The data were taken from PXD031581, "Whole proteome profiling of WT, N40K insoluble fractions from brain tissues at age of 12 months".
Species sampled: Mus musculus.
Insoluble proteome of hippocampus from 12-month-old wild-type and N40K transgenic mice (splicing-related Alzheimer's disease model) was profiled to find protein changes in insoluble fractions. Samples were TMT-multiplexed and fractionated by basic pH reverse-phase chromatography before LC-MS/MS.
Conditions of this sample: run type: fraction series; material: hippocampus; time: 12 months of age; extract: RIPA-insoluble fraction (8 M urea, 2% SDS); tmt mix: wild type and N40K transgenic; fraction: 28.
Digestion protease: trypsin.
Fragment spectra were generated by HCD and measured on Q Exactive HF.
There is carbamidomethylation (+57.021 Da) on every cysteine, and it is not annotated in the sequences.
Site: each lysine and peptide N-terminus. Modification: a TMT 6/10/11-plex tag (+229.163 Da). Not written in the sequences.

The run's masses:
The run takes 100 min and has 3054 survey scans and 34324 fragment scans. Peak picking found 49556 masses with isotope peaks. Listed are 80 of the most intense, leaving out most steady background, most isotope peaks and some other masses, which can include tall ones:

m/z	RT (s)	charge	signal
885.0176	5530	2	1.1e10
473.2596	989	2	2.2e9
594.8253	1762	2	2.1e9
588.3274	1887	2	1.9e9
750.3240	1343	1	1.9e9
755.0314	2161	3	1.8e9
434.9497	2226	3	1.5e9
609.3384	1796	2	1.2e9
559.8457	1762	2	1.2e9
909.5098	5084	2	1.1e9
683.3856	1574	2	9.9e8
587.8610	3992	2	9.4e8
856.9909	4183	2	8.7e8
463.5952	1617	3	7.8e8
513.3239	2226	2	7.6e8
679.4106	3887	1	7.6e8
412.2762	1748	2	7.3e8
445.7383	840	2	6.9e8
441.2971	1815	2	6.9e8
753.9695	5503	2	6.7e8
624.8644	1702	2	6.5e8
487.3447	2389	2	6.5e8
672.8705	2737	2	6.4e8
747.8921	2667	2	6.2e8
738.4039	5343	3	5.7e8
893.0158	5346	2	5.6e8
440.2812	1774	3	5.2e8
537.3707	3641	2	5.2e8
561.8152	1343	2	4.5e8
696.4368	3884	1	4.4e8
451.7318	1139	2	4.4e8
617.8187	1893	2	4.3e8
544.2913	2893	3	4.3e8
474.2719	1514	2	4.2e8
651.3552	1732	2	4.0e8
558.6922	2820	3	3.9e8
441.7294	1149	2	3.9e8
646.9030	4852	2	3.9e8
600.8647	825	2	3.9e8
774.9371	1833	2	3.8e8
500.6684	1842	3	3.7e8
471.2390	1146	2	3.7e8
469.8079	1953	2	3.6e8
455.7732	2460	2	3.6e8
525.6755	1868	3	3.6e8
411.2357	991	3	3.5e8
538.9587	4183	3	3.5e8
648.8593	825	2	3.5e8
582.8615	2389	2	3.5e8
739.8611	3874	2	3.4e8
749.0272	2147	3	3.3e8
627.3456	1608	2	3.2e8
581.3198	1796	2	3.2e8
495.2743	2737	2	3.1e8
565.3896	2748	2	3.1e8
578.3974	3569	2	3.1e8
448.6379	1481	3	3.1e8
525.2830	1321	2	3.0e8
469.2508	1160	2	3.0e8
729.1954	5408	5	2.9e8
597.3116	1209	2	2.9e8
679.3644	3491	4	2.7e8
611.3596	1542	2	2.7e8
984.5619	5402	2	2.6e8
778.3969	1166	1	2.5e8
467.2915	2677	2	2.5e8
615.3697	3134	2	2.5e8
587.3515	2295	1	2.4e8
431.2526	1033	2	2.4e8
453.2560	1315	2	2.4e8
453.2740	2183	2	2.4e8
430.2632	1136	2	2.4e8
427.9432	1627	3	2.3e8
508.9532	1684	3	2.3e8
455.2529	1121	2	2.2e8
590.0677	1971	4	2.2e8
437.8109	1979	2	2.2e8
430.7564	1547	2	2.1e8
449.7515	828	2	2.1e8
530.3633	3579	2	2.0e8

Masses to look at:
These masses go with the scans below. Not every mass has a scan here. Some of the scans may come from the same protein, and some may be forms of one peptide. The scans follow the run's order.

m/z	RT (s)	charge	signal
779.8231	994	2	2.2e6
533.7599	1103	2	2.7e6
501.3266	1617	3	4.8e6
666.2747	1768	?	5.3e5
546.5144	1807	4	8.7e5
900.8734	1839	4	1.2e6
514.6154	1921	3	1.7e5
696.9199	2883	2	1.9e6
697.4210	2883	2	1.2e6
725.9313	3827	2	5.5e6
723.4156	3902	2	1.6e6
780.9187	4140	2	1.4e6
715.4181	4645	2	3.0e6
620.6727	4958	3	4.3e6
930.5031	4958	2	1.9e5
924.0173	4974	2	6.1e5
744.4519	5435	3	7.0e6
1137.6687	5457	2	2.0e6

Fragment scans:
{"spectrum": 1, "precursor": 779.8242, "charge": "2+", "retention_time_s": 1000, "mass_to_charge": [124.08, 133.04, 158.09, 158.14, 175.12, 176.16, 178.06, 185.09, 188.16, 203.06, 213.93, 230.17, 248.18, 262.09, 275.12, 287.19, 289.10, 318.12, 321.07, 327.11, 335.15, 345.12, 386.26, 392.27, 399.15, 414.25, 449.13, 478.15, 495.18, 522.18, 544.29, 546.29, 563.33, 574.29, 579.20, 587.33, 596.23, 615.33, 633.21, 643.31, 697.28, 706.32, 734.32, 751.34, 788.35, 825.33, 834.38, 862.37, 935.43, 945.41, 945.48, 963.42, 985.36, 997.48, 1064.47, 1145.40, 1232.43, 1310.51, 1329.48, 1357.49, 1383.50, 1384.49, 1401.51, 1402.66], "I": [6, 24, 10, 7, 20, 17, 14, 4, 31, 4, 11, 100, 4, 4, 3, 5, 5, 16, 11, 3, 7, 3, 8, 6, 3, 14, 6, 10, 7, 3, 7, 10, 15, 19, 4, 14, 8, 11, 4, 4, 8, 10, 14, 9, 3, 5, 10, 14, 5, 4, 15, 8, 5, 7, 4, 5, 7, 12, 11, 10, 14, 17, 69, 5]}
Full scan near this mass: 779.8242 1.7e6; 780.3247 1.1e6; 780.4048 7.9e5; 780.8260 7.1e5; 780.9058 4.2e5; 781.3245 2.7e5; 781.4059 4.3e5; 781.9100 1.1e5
Interpretation: PSCCQTTCCR
Posterior probability: 99%
Annotation: 230.17 = cleaved tag, 133.04 = Imm-C(cam), 175.12 = y1, 574.29 = b3, 318.12 = y2-17, 734.32 = b4, 862.37 = b5, 414.25 = b2, 546.29 = a3, 834.38 = a5, 158.09 = y1-17, 478.15 = y3-17, 706.32 = a4, 963.42 = b6, 596.23 = y4, 697.28 = y5, 386.26 = a2, 1232.43 = y9, 495.18 = y3, 335.15 = y2, 449.13 = int. CCQ, 825.33 = y6, 935.43 = a6, 985.36 = y7, 1145.40 = y8, 579.20 = y4-17, 1064.47 = b7, 945.41 = b6-18

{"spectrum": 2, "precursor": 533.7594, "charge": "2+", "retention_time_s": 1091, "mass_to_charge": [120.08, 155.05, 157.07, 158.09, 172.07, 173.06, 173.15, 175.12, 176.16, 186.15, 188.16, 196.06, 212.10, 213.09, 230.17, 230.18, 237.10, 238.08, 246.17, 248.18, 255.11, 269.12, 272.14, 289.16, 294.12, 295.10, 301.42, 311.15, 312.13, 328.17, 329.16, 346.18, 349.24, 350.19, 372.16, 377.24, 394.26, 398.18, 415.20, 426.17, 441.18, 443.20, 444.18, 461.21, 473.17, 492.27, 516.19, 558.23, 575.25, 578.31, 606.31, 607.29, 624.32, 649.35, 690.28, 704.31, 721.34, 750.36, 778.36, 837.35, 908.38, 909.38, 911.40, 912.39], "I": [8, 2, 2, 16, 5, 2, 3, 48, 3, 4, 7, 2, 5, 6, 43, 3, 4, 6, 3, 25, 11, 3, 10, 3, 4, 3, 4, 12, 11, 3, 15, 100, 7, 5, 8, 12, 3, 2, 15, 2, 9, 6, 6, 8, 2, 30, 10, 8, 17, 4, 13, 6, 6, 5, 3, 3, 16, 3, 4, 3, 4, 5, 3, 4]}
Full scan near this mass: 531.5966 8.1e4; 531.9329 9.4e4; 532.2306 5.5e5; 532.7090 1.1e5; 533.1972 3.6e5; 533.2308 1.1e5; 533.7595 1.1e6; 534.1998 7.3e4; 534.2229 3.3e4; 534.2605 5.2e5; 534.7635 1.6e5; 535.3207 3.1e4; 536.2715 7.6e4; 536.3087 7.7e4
Interpretation: FDNN[+0.9840]GNR
Posterior probability: 99%
Annotation: 346.18 = y3, 175.12 = y1, 230.17 = cleaved tag, 492.27 = b2, 575.25 = y5, 158.09 = y1-17, 721.34 = b4, 329.16 = y3-17, 606.31 = b3, 377.24 = b1, 272.14 = y2-17, 120.08 = Imm-F, 558.23 = y5-17, 461.21 = y4, 349.24 = a1, 443.20 = y4-18, 444.18 = y4-17, 172.07 = int. GN, 578.31 = a3, 778.36 = b5, 704.31 = b4-17, 750.36 = a5, 690.28 = y6, 289.16 = y2, 328.17 = y3-18, 173.06 = int. N[+0.9840]G

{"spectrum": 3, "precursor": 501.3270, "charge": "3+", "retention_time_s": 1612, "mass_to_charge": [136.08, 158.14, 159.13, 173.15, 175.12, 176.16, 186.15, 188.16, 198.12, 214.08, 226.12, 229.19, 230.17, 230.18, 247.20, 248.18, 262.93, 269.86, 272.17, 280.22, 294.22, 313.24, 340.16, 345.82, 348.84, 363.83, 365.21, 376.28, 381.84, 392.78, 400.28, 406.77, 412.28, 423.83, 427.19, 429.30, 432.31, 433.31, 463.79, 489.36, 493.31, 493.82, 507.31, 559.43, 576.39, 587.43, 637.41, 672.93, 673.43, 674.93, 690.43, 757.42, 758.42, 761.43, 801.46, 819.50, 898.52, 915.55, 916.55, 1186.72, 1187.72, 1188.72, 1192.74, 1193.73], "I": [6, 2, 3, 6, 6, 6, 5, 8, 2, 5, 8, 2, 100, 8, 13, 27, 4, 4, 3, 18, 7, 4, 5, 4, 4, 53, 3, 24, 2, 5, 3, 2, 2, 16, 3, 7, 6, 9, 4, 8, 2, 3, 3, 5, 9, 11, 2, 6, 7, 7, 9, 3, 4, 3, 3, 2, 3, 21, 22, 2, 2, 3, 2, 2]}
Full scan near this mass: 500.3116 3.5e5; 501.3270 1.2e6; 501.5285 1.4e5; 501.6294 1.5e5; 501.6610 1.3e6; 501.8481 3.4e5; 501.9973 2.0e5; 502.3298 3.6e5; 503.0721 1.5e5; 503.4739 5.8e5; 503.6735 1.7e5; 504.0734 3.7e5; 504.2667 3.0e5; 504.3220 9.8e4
Interpretation: KPQNSLK
Posterior probability: 99%
Annotation: 230.17 = cleaved tag, 376.28 = y1, 916.55 = y6 isotope, 915.55 = y6, 587.43 = b1, 576.39 = y3, 690.43 = y4, 489.36 = y2, 294.22 = b1^2, 559.43 = a1, 463.79 = b4^2, 507.31 = b5^2, 898.52 = y6-17, 801.46 = y5-17, 406.77 = b3^2

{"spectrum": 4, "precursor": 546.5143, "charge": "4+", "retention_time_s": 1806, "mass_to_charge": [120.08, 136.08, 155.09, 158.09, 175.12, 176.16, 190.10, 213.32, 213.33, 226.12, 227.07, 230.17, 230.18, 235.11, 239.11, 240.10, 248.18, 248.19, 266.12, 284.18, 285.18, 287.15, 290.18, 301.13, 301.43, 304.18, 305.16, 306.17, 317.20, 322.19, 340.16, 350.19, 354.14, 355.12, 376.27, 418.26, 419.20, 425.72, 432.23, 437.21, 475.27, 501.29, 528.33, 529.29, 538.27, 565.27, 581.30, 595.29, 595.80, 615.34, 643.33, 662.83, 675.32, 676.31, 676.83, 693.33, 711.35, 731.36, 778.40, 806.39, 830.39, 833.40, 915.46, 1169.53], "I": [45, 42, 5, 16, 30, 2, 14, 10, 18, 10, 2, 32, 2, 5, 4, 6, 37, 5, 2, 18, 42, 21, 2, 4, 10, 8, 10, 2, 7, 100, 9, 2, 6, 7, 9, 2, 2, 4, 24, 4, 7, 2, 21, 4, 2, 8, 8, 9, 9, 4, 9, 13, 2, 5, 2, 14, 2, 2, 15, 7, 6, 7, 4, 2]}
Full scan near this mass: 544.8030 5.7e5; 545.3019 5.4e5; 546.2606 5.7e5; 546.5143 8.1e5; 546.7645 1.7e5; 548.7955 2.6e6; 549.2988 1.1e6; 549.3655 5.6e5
Interpretation: SDDFRPQNYHQQDFR selected as M+1
Posterior probability: 99%
Annotation: 322.19 = y2, 120.08 = Imm-F, 136.08 = Imm-Y, 230.17 = cleaved tag, 175.12 = y1, 432.23 = b2, 158.09 = y1-17, 693.33 = y5, 305.16 = y2-17, 226.12 = int. PQ, 595.80 = b8^2 isotope, 595.29 = b8^2, 340.16 = int. PQN, 304.18 = y2-18, 565.27 = y4, 833.40 = b5-17, 317.20 = b1, 830.39 = y6, 437.21 = y3, 529.29 = int. FRPQ, 301.13 = int. YH, 425.72 = b5^2, 675.32 = y5-18, 538.27 = b7^2, 676.83 = b9^2, 266.12 = int. HQ, 419.20 = y3-18

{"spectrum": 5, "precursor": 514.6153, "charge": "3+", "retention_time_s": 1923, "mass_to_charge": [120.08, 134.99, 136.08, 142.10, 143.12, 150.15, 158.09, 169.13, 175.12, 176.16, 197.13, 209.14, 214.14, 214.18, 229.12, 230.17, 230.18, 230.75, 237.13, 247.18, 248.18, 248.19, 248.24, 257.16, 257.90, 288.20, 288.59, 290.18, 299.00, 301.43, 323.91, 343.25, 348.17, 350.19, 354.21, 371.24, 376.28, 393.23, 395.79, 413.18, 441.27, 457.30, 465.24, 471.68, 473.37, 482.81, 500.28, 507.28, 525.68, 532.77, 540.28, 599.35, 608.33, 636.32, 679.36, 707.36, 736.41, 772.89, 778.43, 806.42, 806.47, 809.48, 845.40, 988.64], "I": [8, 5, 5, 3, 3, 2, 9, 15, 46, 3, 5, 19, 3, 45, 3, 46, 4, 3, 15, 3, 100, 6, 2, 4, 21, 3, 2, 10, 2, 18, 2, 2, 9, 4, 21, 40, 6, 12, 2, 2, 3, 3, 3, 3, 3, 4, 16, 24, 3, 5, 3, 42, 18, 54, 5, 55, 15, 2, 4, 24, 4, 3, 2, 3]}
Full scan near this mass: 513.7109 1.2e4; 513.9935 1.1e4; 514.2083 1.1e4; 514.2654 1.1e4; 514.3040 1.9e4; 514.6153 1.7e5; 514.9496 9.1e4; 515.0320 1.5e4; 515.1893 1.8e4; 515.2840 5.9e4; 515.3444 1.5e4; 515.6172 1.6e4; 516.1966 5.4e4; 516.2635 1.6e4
Interpretation: YNEAVHVEPVR
Posterior probability: 99%
Annotation: 707.36 = b4, 636.32 = b3, 230.17 = cleaved tag, 175.12 = y1, 599.35 = y5, 371.24 = y3, 507.28 = b2, 806.42 = b5, 354.21 = y3-17, 209.14 = int. VH-28, 608.33 = a3, 500.28 = y4, 237.13 = int. VH, 169.13 = int. PV-28, 736.41 = y6, 393.23 = b1, 158.09 = y1-17, 136.08 = Imm-Y, 679.36 = a4, 197.13 = int. PV, 257.16 = y2-17, 778.43 = a5, 229.12 = int. VE, 465.24 = int. VHVE

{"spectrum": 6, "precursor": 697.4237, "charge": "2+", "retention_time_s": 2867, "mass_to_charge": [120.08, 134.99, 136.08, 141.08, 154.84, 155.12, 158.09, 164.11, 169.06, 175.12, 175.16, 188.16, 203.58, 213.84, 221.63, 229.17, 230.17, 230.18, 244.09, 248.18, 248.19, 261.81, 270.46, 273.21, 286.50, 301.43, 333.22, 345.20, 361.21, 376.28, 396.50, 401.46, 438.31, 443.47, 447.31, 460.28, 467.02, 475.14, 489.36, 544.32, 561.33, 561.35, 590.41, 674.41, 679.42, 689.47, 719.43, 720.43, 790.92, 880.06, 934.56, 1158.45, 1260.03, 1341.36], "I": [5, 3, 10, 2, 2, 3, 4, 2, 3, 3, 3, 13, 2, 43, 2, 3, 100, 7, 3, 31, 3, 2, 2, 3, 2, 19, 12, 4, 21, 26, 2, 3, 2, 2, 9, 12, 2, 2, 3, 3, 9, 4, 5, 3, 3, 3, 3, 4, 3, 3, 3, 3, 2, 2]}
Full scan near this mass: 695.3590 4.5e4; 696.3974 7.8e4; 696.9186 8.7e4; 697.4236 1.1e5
Interpretation: MVTLGTNAK selected as M+1
Posterior probability: 99%
Annotation: 230.17 = cleaved tag, 376.28 = y1, 361.21 = b1, 460.28 = b2, 333.22 = a1, 447.31 = y2, 561.33 = b3, 561.35 = y3, 720.43 = y5 isotope, 719.43 = y5, 674.41 = b4

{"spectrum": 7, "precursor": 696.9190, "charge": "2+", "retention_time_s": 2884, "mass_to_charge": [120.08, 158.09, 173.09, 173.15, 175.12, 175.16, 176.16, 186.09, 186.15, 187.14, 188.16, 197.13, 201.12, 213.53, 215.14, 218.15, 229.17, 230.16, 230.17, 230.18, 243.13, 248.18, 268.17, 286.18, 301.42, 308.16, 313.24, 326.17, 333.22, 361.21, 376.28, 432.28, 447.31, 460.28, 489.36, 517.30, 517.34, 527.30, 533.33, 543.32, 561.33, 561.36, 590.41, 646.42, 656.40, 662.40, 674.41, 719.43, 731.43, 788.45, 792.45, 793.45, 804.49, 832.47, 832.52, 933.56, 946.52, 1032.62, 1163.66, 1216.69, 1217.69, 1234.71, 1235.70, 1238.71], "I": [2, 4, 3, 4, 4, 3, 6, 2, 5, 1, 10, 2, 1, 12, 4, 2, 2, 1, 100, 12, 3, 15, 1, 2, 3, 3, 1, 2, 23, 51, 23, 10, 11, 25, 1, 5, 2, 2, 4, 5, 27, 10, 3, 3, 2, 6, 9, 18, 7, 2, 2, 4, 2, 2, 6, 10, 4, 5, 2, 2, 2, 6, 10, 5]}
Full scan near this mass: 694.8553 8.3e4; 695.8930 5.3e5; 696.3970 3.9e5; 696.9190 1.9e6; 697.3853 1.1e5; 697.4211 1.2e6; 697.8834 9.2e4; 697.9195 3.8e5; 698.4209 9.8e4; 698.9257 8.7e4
Interpretation: MVTLGTNAK
Posterior probability: 99%
Annotation: 230.17 = cleaved tag, 361.21 = b1, 561.33 = b3, 460.28 = b2, 376.28 = y1, 333.22 = a1, 719.43 = y5, 447.31 = y2, 432.28 = a2, 933.56 = y7, 561.36 = y3, 674.41 = b4, 731.43 = b5, 662.40 = y4, 832.52 = y6, 543.32 = b3-18, 1032.62 = y8, 946.52 = b7, 215.14 = int. TL, 533.33 = a3, 158.09 = int. NA-28, 646.42 = a4, 656.40 = b4-18, 197.13 = int. TL-18, 804.49 = a6, 186.09 = int. NA, 832.47 = b6, 201.12 = int. VT, 187.14 = int. TL-28

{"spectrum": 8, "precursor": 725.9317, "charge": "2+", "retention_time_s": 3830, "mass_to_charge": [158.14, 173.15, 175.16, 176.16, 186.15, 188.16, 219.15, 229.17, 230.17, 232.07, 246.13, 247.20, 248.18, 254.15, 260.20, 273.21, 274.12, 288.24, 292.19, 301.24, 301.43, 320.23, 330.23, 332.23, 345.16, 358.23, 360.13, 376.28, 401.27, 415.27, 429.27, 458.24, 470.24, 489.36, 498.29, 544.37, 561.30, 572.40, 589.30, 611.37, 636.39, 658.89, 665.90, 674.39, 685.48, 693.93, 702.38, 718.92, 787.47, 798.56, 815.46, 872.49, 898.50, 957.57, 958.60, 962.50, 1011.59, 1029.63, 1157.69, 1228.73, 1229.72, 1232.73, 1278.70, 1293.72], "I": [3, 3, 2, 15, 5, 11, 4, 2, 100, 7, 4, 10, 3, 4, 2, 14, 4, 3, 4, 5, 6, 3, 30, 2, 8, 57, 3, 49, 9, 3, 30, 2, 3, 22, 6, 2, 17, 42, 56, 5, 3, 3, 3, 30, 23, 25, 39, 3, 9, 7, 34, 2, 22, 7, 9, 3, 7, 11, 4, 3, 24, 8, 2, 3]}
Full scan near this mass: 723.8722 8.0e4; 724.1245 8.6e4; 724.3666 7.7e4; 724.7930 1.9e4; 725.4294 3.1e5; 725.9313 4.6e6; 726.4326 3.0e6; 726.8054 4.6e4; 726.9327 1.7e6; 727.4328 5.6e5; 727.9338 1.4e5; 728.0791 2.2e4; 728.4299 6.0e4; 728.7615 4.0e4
Interpretation: QACILM[+15.9949]IK
Posterior probability: 99%
Annotation: 230.17 = cleaved tag, 358.23 = b1, 589.30 = b3, 376.28 = y1, 572.40 = y3-64, 702.38 = b4, 815.46 = b5, 429.27 = b2, 330.23 = a1, 674.39 = a4, 693.93 = precursor-64^2, 685.48 = y4-64, 898.50 = b6-64, 489.36 = y2, 561.30 = a3, 1029.63 = y7-64, 401.27 = a2, 787.47 = a5, 958.60 = y6-64, 345.16 = int. ACI, 798.56 = y5-64, 1011.59 = b7-64, 232.07 = int. AC, 246.13 = int. CI-28, 274.12 = int. CI, 962.50 = b6, 636.39 = y3, 458.24 = int. ACIL

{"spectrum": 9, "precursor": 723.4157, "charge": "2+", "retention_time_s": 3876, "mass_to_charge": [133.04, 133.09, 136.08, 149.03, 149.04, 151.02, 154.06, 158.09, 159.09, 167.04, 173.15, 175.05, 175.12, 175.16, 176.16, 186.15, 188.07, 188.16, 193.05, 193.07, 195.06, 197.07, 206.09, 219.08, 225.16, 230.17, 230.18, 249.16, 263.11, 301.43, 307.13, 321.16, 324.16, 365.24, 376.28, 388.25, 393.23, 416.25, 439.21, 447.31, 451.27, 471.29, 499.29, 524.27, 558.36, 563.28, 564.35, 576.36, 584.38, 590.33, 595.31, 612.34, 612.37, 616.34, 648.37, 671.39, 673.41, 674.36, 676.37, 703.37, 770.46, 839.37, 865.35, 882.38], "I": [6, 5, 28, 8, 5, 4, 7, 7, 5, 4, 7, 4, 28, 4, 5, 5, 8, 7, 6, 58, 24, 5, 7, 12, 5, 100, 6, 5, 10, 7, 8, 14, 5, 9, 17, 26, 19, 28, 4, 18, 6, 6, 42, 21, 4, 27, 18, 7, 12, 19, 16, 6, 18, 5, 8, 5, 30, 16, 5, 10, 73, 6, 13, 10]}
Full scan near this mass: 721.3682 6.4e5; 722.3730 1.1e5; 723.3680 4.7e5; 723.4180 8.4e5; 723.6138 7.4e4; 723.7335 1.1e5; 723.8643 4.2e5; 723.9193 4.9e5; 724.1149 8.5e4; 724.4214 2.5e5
Interpretation: WM[+15.9949]IPPEAK
Posterior probability: 99%
Annotation: 230.17 = cleaved tag, 770.46 = y5, 499.29 = b2-64, 673.41 = y4, 416.25 = b1, 563.28 = b2, 388.25 = a1, 612.37 = b3-64, 447.31 = y2, 376.28 = y1, 648.37 = a3, 576.36 = y3, 324.16 = int. PPE, 676.37 = b3, 159.09 = Imm-W

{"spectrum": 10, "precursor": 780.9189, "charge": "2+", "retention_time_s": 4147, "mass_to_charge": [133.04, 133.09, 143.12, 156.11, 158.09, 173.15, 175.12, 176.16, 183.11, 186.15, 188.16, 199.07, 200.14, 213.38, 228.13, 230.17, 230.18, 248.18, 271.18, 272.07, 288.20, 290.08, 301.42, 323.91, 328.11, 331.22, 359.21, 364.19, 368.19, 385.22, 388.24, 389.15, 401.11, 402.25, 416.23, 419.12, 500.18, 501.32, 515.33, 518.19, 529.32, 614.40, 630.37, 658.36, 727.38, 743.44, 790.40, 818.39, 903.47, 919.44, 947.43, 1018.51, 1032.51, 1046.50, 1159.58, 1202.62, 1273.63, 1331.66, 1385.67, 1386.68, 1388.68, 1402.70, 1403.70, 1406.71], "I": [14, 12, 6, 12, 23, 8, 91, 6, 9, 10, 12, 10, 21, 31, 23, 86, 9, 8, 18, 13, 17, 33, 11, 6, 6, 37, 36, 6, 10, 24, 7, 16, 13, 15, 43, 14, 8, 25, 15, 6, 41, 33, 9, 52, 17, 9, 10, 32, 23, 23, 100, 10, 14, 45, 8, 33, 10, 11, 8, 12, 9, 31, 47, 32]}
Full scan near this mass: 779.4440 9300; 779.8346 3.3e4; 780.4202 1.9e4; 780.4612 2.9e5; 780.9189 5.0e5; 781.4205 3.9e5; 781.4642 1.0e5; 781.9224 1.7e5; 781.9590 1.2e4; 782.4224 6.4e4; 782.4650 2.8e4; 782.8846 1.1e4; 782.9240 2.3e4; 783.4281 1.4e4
Interpretation: EGIECEVINLR
Posterior probability: 99%
Annotation: 947.43 = b6, 175.12 = y1, 230.17 = cleaved tag, 658.36 = b4, 1046.50 = b7, 416.23 = b2, 529.32 = b3, 331.22 = a1, 359.21 = b1, 614.40 = y5, 290.08 = int. EC, 1202.62 = y10, 818.39 = b5, 501.32 = a3, 385.22 = y3-17, 228.13 = int. IN, 903.47 = y7, 158.09 = y1-17, 919.44 = a6, 200.14 = int. IN-28, 271.18 = y2-17, 288.20 = y2, 389.15 = int. CEV, 402.25 = y3, 515.33 = y4, 419.12 = int. ECE, 133.04 = Imm-C(cam), 1032.51 = y8, 401.11 = int. ECE-18, 272.07 = int. EC-18, 790.40 = a5, 1273.63 = b9, 1018.51 = a7, 630.37 = a4, 743.44 = y6, 1159.58 = b8, 388.24 = a2, 518.19 = int. ECEV

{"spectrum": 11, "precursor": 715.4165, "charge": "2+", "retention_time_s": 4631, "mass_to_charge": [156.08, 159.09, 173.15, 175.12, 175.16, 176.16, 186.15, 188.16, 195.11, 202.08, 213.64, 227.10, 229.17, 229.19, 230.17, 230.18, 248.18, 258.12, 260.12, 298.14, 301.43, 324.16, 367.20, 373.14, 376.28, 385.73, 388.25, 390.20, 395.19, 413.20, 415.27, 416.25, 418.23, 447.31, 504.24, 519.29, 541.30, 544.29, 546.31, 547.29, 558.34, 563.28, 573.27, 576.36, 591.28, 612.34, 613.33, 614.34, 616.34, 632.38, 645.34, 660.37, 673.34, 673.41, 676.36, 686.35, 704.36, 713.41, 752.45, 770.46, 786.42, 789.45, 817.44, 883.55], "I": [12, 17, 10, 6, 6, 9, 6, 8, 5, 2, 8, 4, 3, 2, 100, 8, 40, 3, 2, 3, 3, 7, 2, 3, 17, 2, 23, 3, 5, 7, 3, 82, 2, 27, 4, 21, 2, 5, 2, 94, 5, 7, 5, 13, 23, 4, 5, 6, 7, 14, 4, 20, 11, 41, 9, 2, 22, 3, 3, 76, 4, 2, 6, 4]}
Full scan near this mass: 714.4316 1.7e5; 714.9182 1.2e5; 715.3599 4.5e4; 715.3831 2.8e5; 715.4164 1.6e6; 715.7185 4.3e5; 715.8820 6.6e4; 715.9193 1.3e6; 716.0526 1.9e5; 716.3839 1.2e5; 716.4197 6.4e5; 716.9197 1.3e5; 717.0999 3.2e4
Relative to scan 9, the neutral mass is about 16.00 Da lighter. Shared peaks include that scan's b1, y1, y2, y3, y4 and y5. Moved by the same mass: scan 9's b2 to 547.29, b3 to 660.37.
Interpretation: WMIPPEAK
Posterior probability: 99%
Annotation: 230.17 = cleaved tag, 547.29 = b2, 416.25 = b1, 770.46 = y5, 673.41 = y4, 447.31 = y2, 388.25 = a1, 519.29 = a2, 660.37 = b3, 376.28 = y1, 159.09 = Imm-W, 632.38 = a3, 576.36 = y3, 324.16 = int. PPE, 195.11 = int. PP, 395.19 = int. PPEA, 558.34 = y3-18, 883.55 = y6, 227.10 = int. PE, 752.45 = y5-18, 298.14 = int. PEA, 385.73 = y5^2

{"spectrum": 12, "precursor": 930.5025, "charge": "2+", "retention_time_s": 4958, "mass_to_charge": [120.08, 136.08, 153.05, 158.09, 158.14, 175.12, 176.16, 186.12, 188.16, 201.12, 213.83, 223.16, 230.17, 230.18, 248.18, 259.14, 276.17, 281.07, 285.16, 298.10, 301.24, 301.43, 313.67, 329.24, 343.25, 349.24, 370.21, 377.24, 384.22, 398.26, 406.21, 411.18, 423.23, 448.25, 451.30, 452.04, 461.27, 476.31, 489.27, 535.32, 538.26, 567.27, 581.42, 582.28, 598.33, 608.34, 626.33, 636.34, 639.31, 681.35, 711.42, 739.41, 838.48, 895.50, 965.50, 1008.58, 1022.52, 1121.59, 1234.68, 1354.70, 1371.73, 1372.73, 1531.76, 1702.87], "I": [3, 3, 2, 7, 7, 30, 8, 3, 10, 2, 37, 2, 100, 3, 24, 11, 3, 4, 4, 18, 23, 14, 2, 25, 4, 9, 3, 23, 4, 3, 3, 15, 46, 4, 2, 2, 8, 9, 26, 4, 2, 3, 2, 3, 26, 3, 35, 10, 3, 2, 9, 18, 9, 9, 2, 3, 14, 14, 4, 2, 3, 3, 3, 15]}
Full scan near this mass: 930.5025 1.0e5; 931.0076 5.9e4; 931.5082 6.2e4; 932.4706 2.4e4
Interpretation: VCHLVGINVTDFTR
Posterior probability: 99%
Annotation: 230.17 = cleaved tag, 423.23 = y3, 626.33 = b3, 175.12 = y1, 489.27 = b2, 598.33 = a3, 329.24 = b1, 301.24 = a1, 298.10 = int. CH, 739.41 = b4, 411.18 = int. CHL, 1121.59 = y10, 1022.52 = y9, 259.14 = y2-17, 838.48 = b5, 711.42 = a4, 895.50 = b6, 461.27 = a2, 158.09 = y1-17, 285.16 = int. GIN, 1234.68 = y11, 384.22 = int. VGIN, 406.21 = y3-17, 276.17 = y2, 1531.76 = y13, 1372.73 = y12 isotope, 1008.58 = b7, 1371.73 = y12, 639.31 = y5, 120.08 = Imm-F, 201.12 = int. VT, 1354.70 = y12-17, 965.50 = y8, 538.26 = y4

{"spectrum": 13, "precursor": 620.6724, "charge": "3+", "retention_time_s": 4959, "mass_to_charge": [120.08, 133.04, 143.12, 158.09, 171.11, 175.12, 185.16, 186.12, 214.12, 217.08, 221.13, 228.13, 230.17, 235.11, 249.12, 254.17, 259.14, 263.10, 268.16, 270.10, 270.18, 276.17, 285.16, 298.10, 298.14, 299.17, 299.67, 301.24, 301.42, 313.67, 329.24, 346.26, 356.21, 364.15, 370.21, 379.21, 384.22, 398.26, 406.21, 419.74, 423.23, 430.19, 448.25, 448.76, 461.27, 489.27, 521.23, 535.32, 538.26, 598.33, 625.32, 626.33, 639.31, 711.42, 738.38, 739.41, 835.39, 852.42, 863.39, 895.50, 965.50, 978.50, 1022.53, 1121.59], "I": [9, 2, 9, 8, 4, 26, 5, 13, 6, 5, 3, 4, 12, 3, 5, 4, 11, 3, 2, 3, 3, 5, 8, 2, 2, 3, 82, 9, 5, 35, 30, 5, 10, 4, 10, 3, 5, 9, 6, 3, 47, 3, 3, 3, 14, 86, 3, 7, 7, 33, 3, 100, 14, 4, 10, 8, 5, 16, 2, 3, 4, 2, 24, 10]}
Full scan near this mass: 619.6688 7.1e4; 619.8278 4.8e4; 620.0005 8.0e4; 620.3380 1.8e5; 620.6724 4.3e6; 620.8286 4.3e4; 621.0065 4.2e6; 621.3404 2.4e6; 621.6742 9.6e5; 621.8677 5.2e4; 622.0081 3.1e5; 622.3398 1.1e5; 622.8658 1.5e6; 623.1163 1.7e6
Same neutral mass as scan 12, at another charge and at about the same time. The peaks in common include that scan's y1, y2, y3, y4, y5, y8, y9 and y10.
Interpretation: VCHLVGINVTDFTR
Posterior probability: 99%
Annotation: 626.33 = b3, 489.27 = b2, 423.23 = y3, 313.67 = b3^2, 598.33 = a3, 329.24 = b1, 175.12 = y1, 1022.53 = y9, 852.42 = y7, 639.31 = y5, 461.27 = a2, 186.12 = int. NV-28, 230.17 = cleaved tag, 259.14 = y2-17, 1121.59 = y10, 370.21 = b4^2, 738.38 = y6, 120.08 = Imm-F, 301.24 = a1, 143.12 = int. GI-28, 158.09 = y1-17, 285.16 = int. GIN, 739.41 = b4, 538.26 = y4, 214.12 = int. NV, 406.21 = y3-17, 249.12 = int. FT, 217.08 = int. TD, 276.17 = y2, 835.39 = y7-17, 384.22 = int. VGIN, 228.13 = int. IN, 711.42 = a4, 965.50 = y8, 171.11 = int. GI, 364.15 = int. TDF, 895.50 = b6, 270.10 = int. CH-28, 430.19 = int. NVTD, 221.13 = int. FT-28, 235.11 = int. DF-28, 521.23 = y4-17, 270.18 = int. LVG, 448.25 = b6^2, 419.74 = b5^2, 263.10 = int. DF, 133.04 = Imm-C(cam), 298.10 = int. CH

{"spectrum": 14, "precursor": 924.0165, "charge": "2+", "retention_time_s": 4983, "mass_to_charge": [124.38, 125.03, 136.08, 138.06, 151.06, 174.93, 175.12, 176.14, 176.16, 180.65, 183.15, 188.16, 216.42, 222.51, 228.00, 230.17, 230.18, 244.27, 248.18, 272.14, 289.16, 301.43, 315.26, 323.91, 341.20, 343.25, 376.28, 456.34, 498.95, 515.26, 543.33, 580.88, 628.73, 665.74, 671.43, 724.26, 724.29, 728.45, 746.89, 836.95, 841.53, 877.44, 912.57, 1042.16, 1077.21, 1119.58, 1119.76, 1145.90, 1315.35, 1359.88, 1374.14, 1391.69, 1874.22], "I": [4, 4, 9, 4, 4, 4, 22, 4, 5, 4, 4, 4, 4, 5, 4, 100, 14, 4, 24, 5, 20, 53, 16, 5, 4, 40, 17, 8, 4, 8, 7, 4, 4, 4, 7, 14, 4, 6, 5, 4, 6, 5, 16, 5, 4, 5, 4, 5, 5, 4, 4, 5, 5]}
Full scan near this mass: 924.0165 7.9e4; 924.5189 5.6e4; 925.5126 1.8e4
Interpretation: LLSQGLAVYASPENR
Posterior probability: 99%
Annotation: 230.17 = cleaved tag, 343.25 = b1, 175.12 = y1, 289.16 = y2, 315.26 = a1, 912.57 = b7, 136.08 = Imm-Y, 456.34 = b2, 515.26 = y4, 671.43 = b4, 841.53 = b6, 728.45 = b5, 1391.69 = y13, 1119.58 = y10, 272.14 = y2-17

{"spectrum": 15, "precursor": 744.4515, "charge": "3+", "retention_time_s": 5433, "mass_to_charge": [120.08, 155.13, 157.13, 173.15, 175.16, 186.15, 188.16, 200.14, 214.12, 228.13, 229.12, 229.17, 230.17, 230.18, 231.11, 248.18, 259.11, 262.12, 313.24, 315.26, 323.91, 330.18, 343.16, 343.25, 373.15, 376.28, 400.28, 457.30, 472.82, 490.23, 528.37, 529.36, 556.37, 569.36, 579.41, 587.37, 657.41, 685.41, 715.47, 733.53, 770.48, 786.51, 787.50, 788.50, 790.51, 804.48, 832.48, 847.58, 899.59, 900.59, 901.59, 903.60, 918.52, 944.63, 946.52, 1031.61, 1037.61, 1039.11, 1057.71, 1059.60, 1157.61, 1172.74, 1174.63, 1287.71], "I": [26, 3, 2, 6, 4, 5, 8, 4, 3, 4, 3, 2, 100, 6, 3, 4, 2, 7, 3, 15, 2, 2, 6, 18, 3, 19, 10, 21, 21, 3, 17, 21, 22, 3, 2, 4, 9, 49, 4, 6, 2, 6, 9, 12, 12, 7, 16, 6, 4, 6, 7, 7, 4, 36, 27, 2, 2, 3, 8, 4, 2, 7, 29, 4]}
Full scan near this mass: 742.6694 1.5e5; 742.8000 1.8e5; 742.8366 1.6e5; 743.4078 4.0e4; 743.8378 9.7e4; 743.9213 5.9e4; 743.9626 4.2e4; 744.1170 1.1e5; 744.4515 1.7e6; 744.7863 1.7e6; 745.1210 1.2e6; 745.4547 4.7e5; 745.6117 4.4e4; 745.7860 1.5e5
Interpretation: LGGVEFNIDLPNKK
Posterior probability: 99%
Annotation: 230.17 = cleaved tag, 685.41 = b5, 944.63 = y4, 1174.63 = b9, 946.52 = b7, 120.08 = Imm-F, 556.37 = b4, 472.82 = y4^2, 457.30 = b3, 529.36 = y5^2, 376.28 = y1, 343.25 = b1, 528.37 = a4, 832.48 = b6, 315.26 = a1, 400.28 = b2, 657.41 = a5, 1057.71 = y5, 262.12 = int. FN, 1172.74 = y6, 804.48 = a6, 343.16 = int. NID, 733.53 = y2, 847.58 = y3, 918.52 = a7, 1287.71 = b10, 1059.60 = b8, 228.13 = int. NI, 200.14 = int. NI-28, 214.12 = int. GGV, 490.23 = int. VEFN, 569.36 = int. PNK, 229.12 = int. VE, 1157.61 = b9-17, 1031.61 = a8

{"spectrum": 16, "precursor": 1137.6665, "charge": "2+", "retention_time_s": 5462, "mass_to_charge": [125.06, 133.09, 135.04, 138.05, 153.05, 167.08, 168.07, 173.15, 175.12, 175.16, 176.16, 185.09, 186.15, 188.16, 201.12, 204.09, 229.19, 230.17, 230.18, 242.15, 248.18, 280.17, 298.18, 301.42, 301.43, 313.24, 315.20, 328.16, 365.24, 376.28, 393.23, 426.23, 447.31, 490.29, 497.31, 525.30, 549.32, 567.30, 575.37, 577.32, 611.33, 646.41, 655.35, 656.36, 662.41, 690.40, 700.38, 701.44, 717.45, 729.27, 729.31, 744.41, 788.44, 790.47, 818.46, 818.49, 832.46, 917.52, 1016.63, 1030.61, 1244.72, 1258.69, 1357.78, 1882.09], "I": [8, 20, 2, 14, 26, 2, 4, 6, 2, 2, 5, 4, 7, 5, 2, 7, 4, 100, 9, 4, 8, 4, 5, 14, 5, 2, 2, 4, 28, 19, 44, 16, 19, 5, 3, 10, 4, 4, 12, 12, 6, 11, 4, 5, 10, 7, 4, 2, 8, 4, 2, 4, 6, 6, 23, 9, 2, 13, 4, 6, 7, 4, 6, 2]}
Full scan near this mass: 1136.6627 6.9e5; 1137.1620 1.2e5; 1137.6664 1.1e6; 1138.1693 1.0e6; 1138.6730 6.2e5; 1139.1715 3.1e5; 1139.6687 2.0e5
Interpretation: YPSLQVIGGNVVTAAQAK
Posterior probability: 99%
Annotation: 230.17 = cleaved tag, 393.23 = b1, 365.24 = a1, 818.46 = b5, 376.28 = y1, 447.31 = y2, 426.23 = int. PSLQ, 917.52 = b6, 575.37 = y3, 577.32 = b3, 646.41 = y4, 662.41 = a4, 525.30 = int. PSLQV, 818.49 = y6, 717.45 = y5, 690.40 = b4, 1244.72 = y11, 790.47 = a5, 1030.61 = b7, 298.18 = int. PSL, 490.29 = b2, 280.17 = int. PSL-18, 549.32 = a3, 185.09 = int. PS, 328.16 = int. GGNV, 1258.69 = b10, 242.15 = int. LQ, 1016.63 = y8, 167.08 = int. PS-18, 201.12 = int. SL, 1882.09 = y17

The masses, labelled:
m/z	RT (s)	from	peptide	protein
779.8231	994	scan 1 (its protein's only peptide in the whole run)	PSCCQTTCCR	Krtap4-9 (or a close relative), a contaminant (rests on one peptide)
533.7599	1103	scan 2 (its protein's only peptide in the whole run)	FDNN[+0.9840]GNR	Prkcb (rests on one peptide)
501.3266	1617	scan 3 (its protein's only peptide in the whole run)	KPQNSLK	Dgki (rests on one peptide)
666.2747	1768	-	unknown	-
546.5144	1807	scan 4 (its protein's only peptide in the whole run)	SDDFRPQNYHQQDFR selected as M+1	Chd2 (rests on one peptide)
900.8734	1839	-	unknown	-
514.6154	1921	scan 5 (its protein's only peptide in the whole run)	YNEAVHVEPVR	Wnt7a (rests on one peptide)
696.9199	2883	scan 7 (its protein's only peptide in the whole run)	MVTLGTNAK	Trim37 (rests on one peptide)
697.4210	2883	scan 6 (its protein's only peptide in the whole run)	MVTLGTNAK selected as M+1	Trim37 (rests on one peptide)
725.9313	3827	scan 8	QACILM[+15.9949]IK	Myh11
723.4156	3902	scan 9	WM[+15.9949]IPPEAK	Idh3a
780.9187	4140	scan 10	EGIECEVINLR	Pdhb
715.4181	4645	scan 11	WMIPPEAK	Idh3a
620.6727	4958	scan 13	VCHLVGINVTDFTR	Myh11
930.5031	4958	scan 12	VCHLVGINVTDFTR	Myh11
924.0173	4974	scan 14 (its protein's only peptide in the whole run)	LLSQGLAVYASPENR	Mrpl9 (rests on one peptide)
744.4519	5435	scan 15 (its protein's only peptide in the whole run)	LGGVEFNIDLPNKK	Atox1 (rests on one peptide)
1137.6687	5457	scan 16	YPSLQVIGGNVVTAAQAK	Impdh2

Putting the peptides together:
- Scans 8, 12 and 13: 2 peptides of Myosin-11 (Myh11, O08638). These scans cover residues 381-394 and 745-752 of its 1972 residues.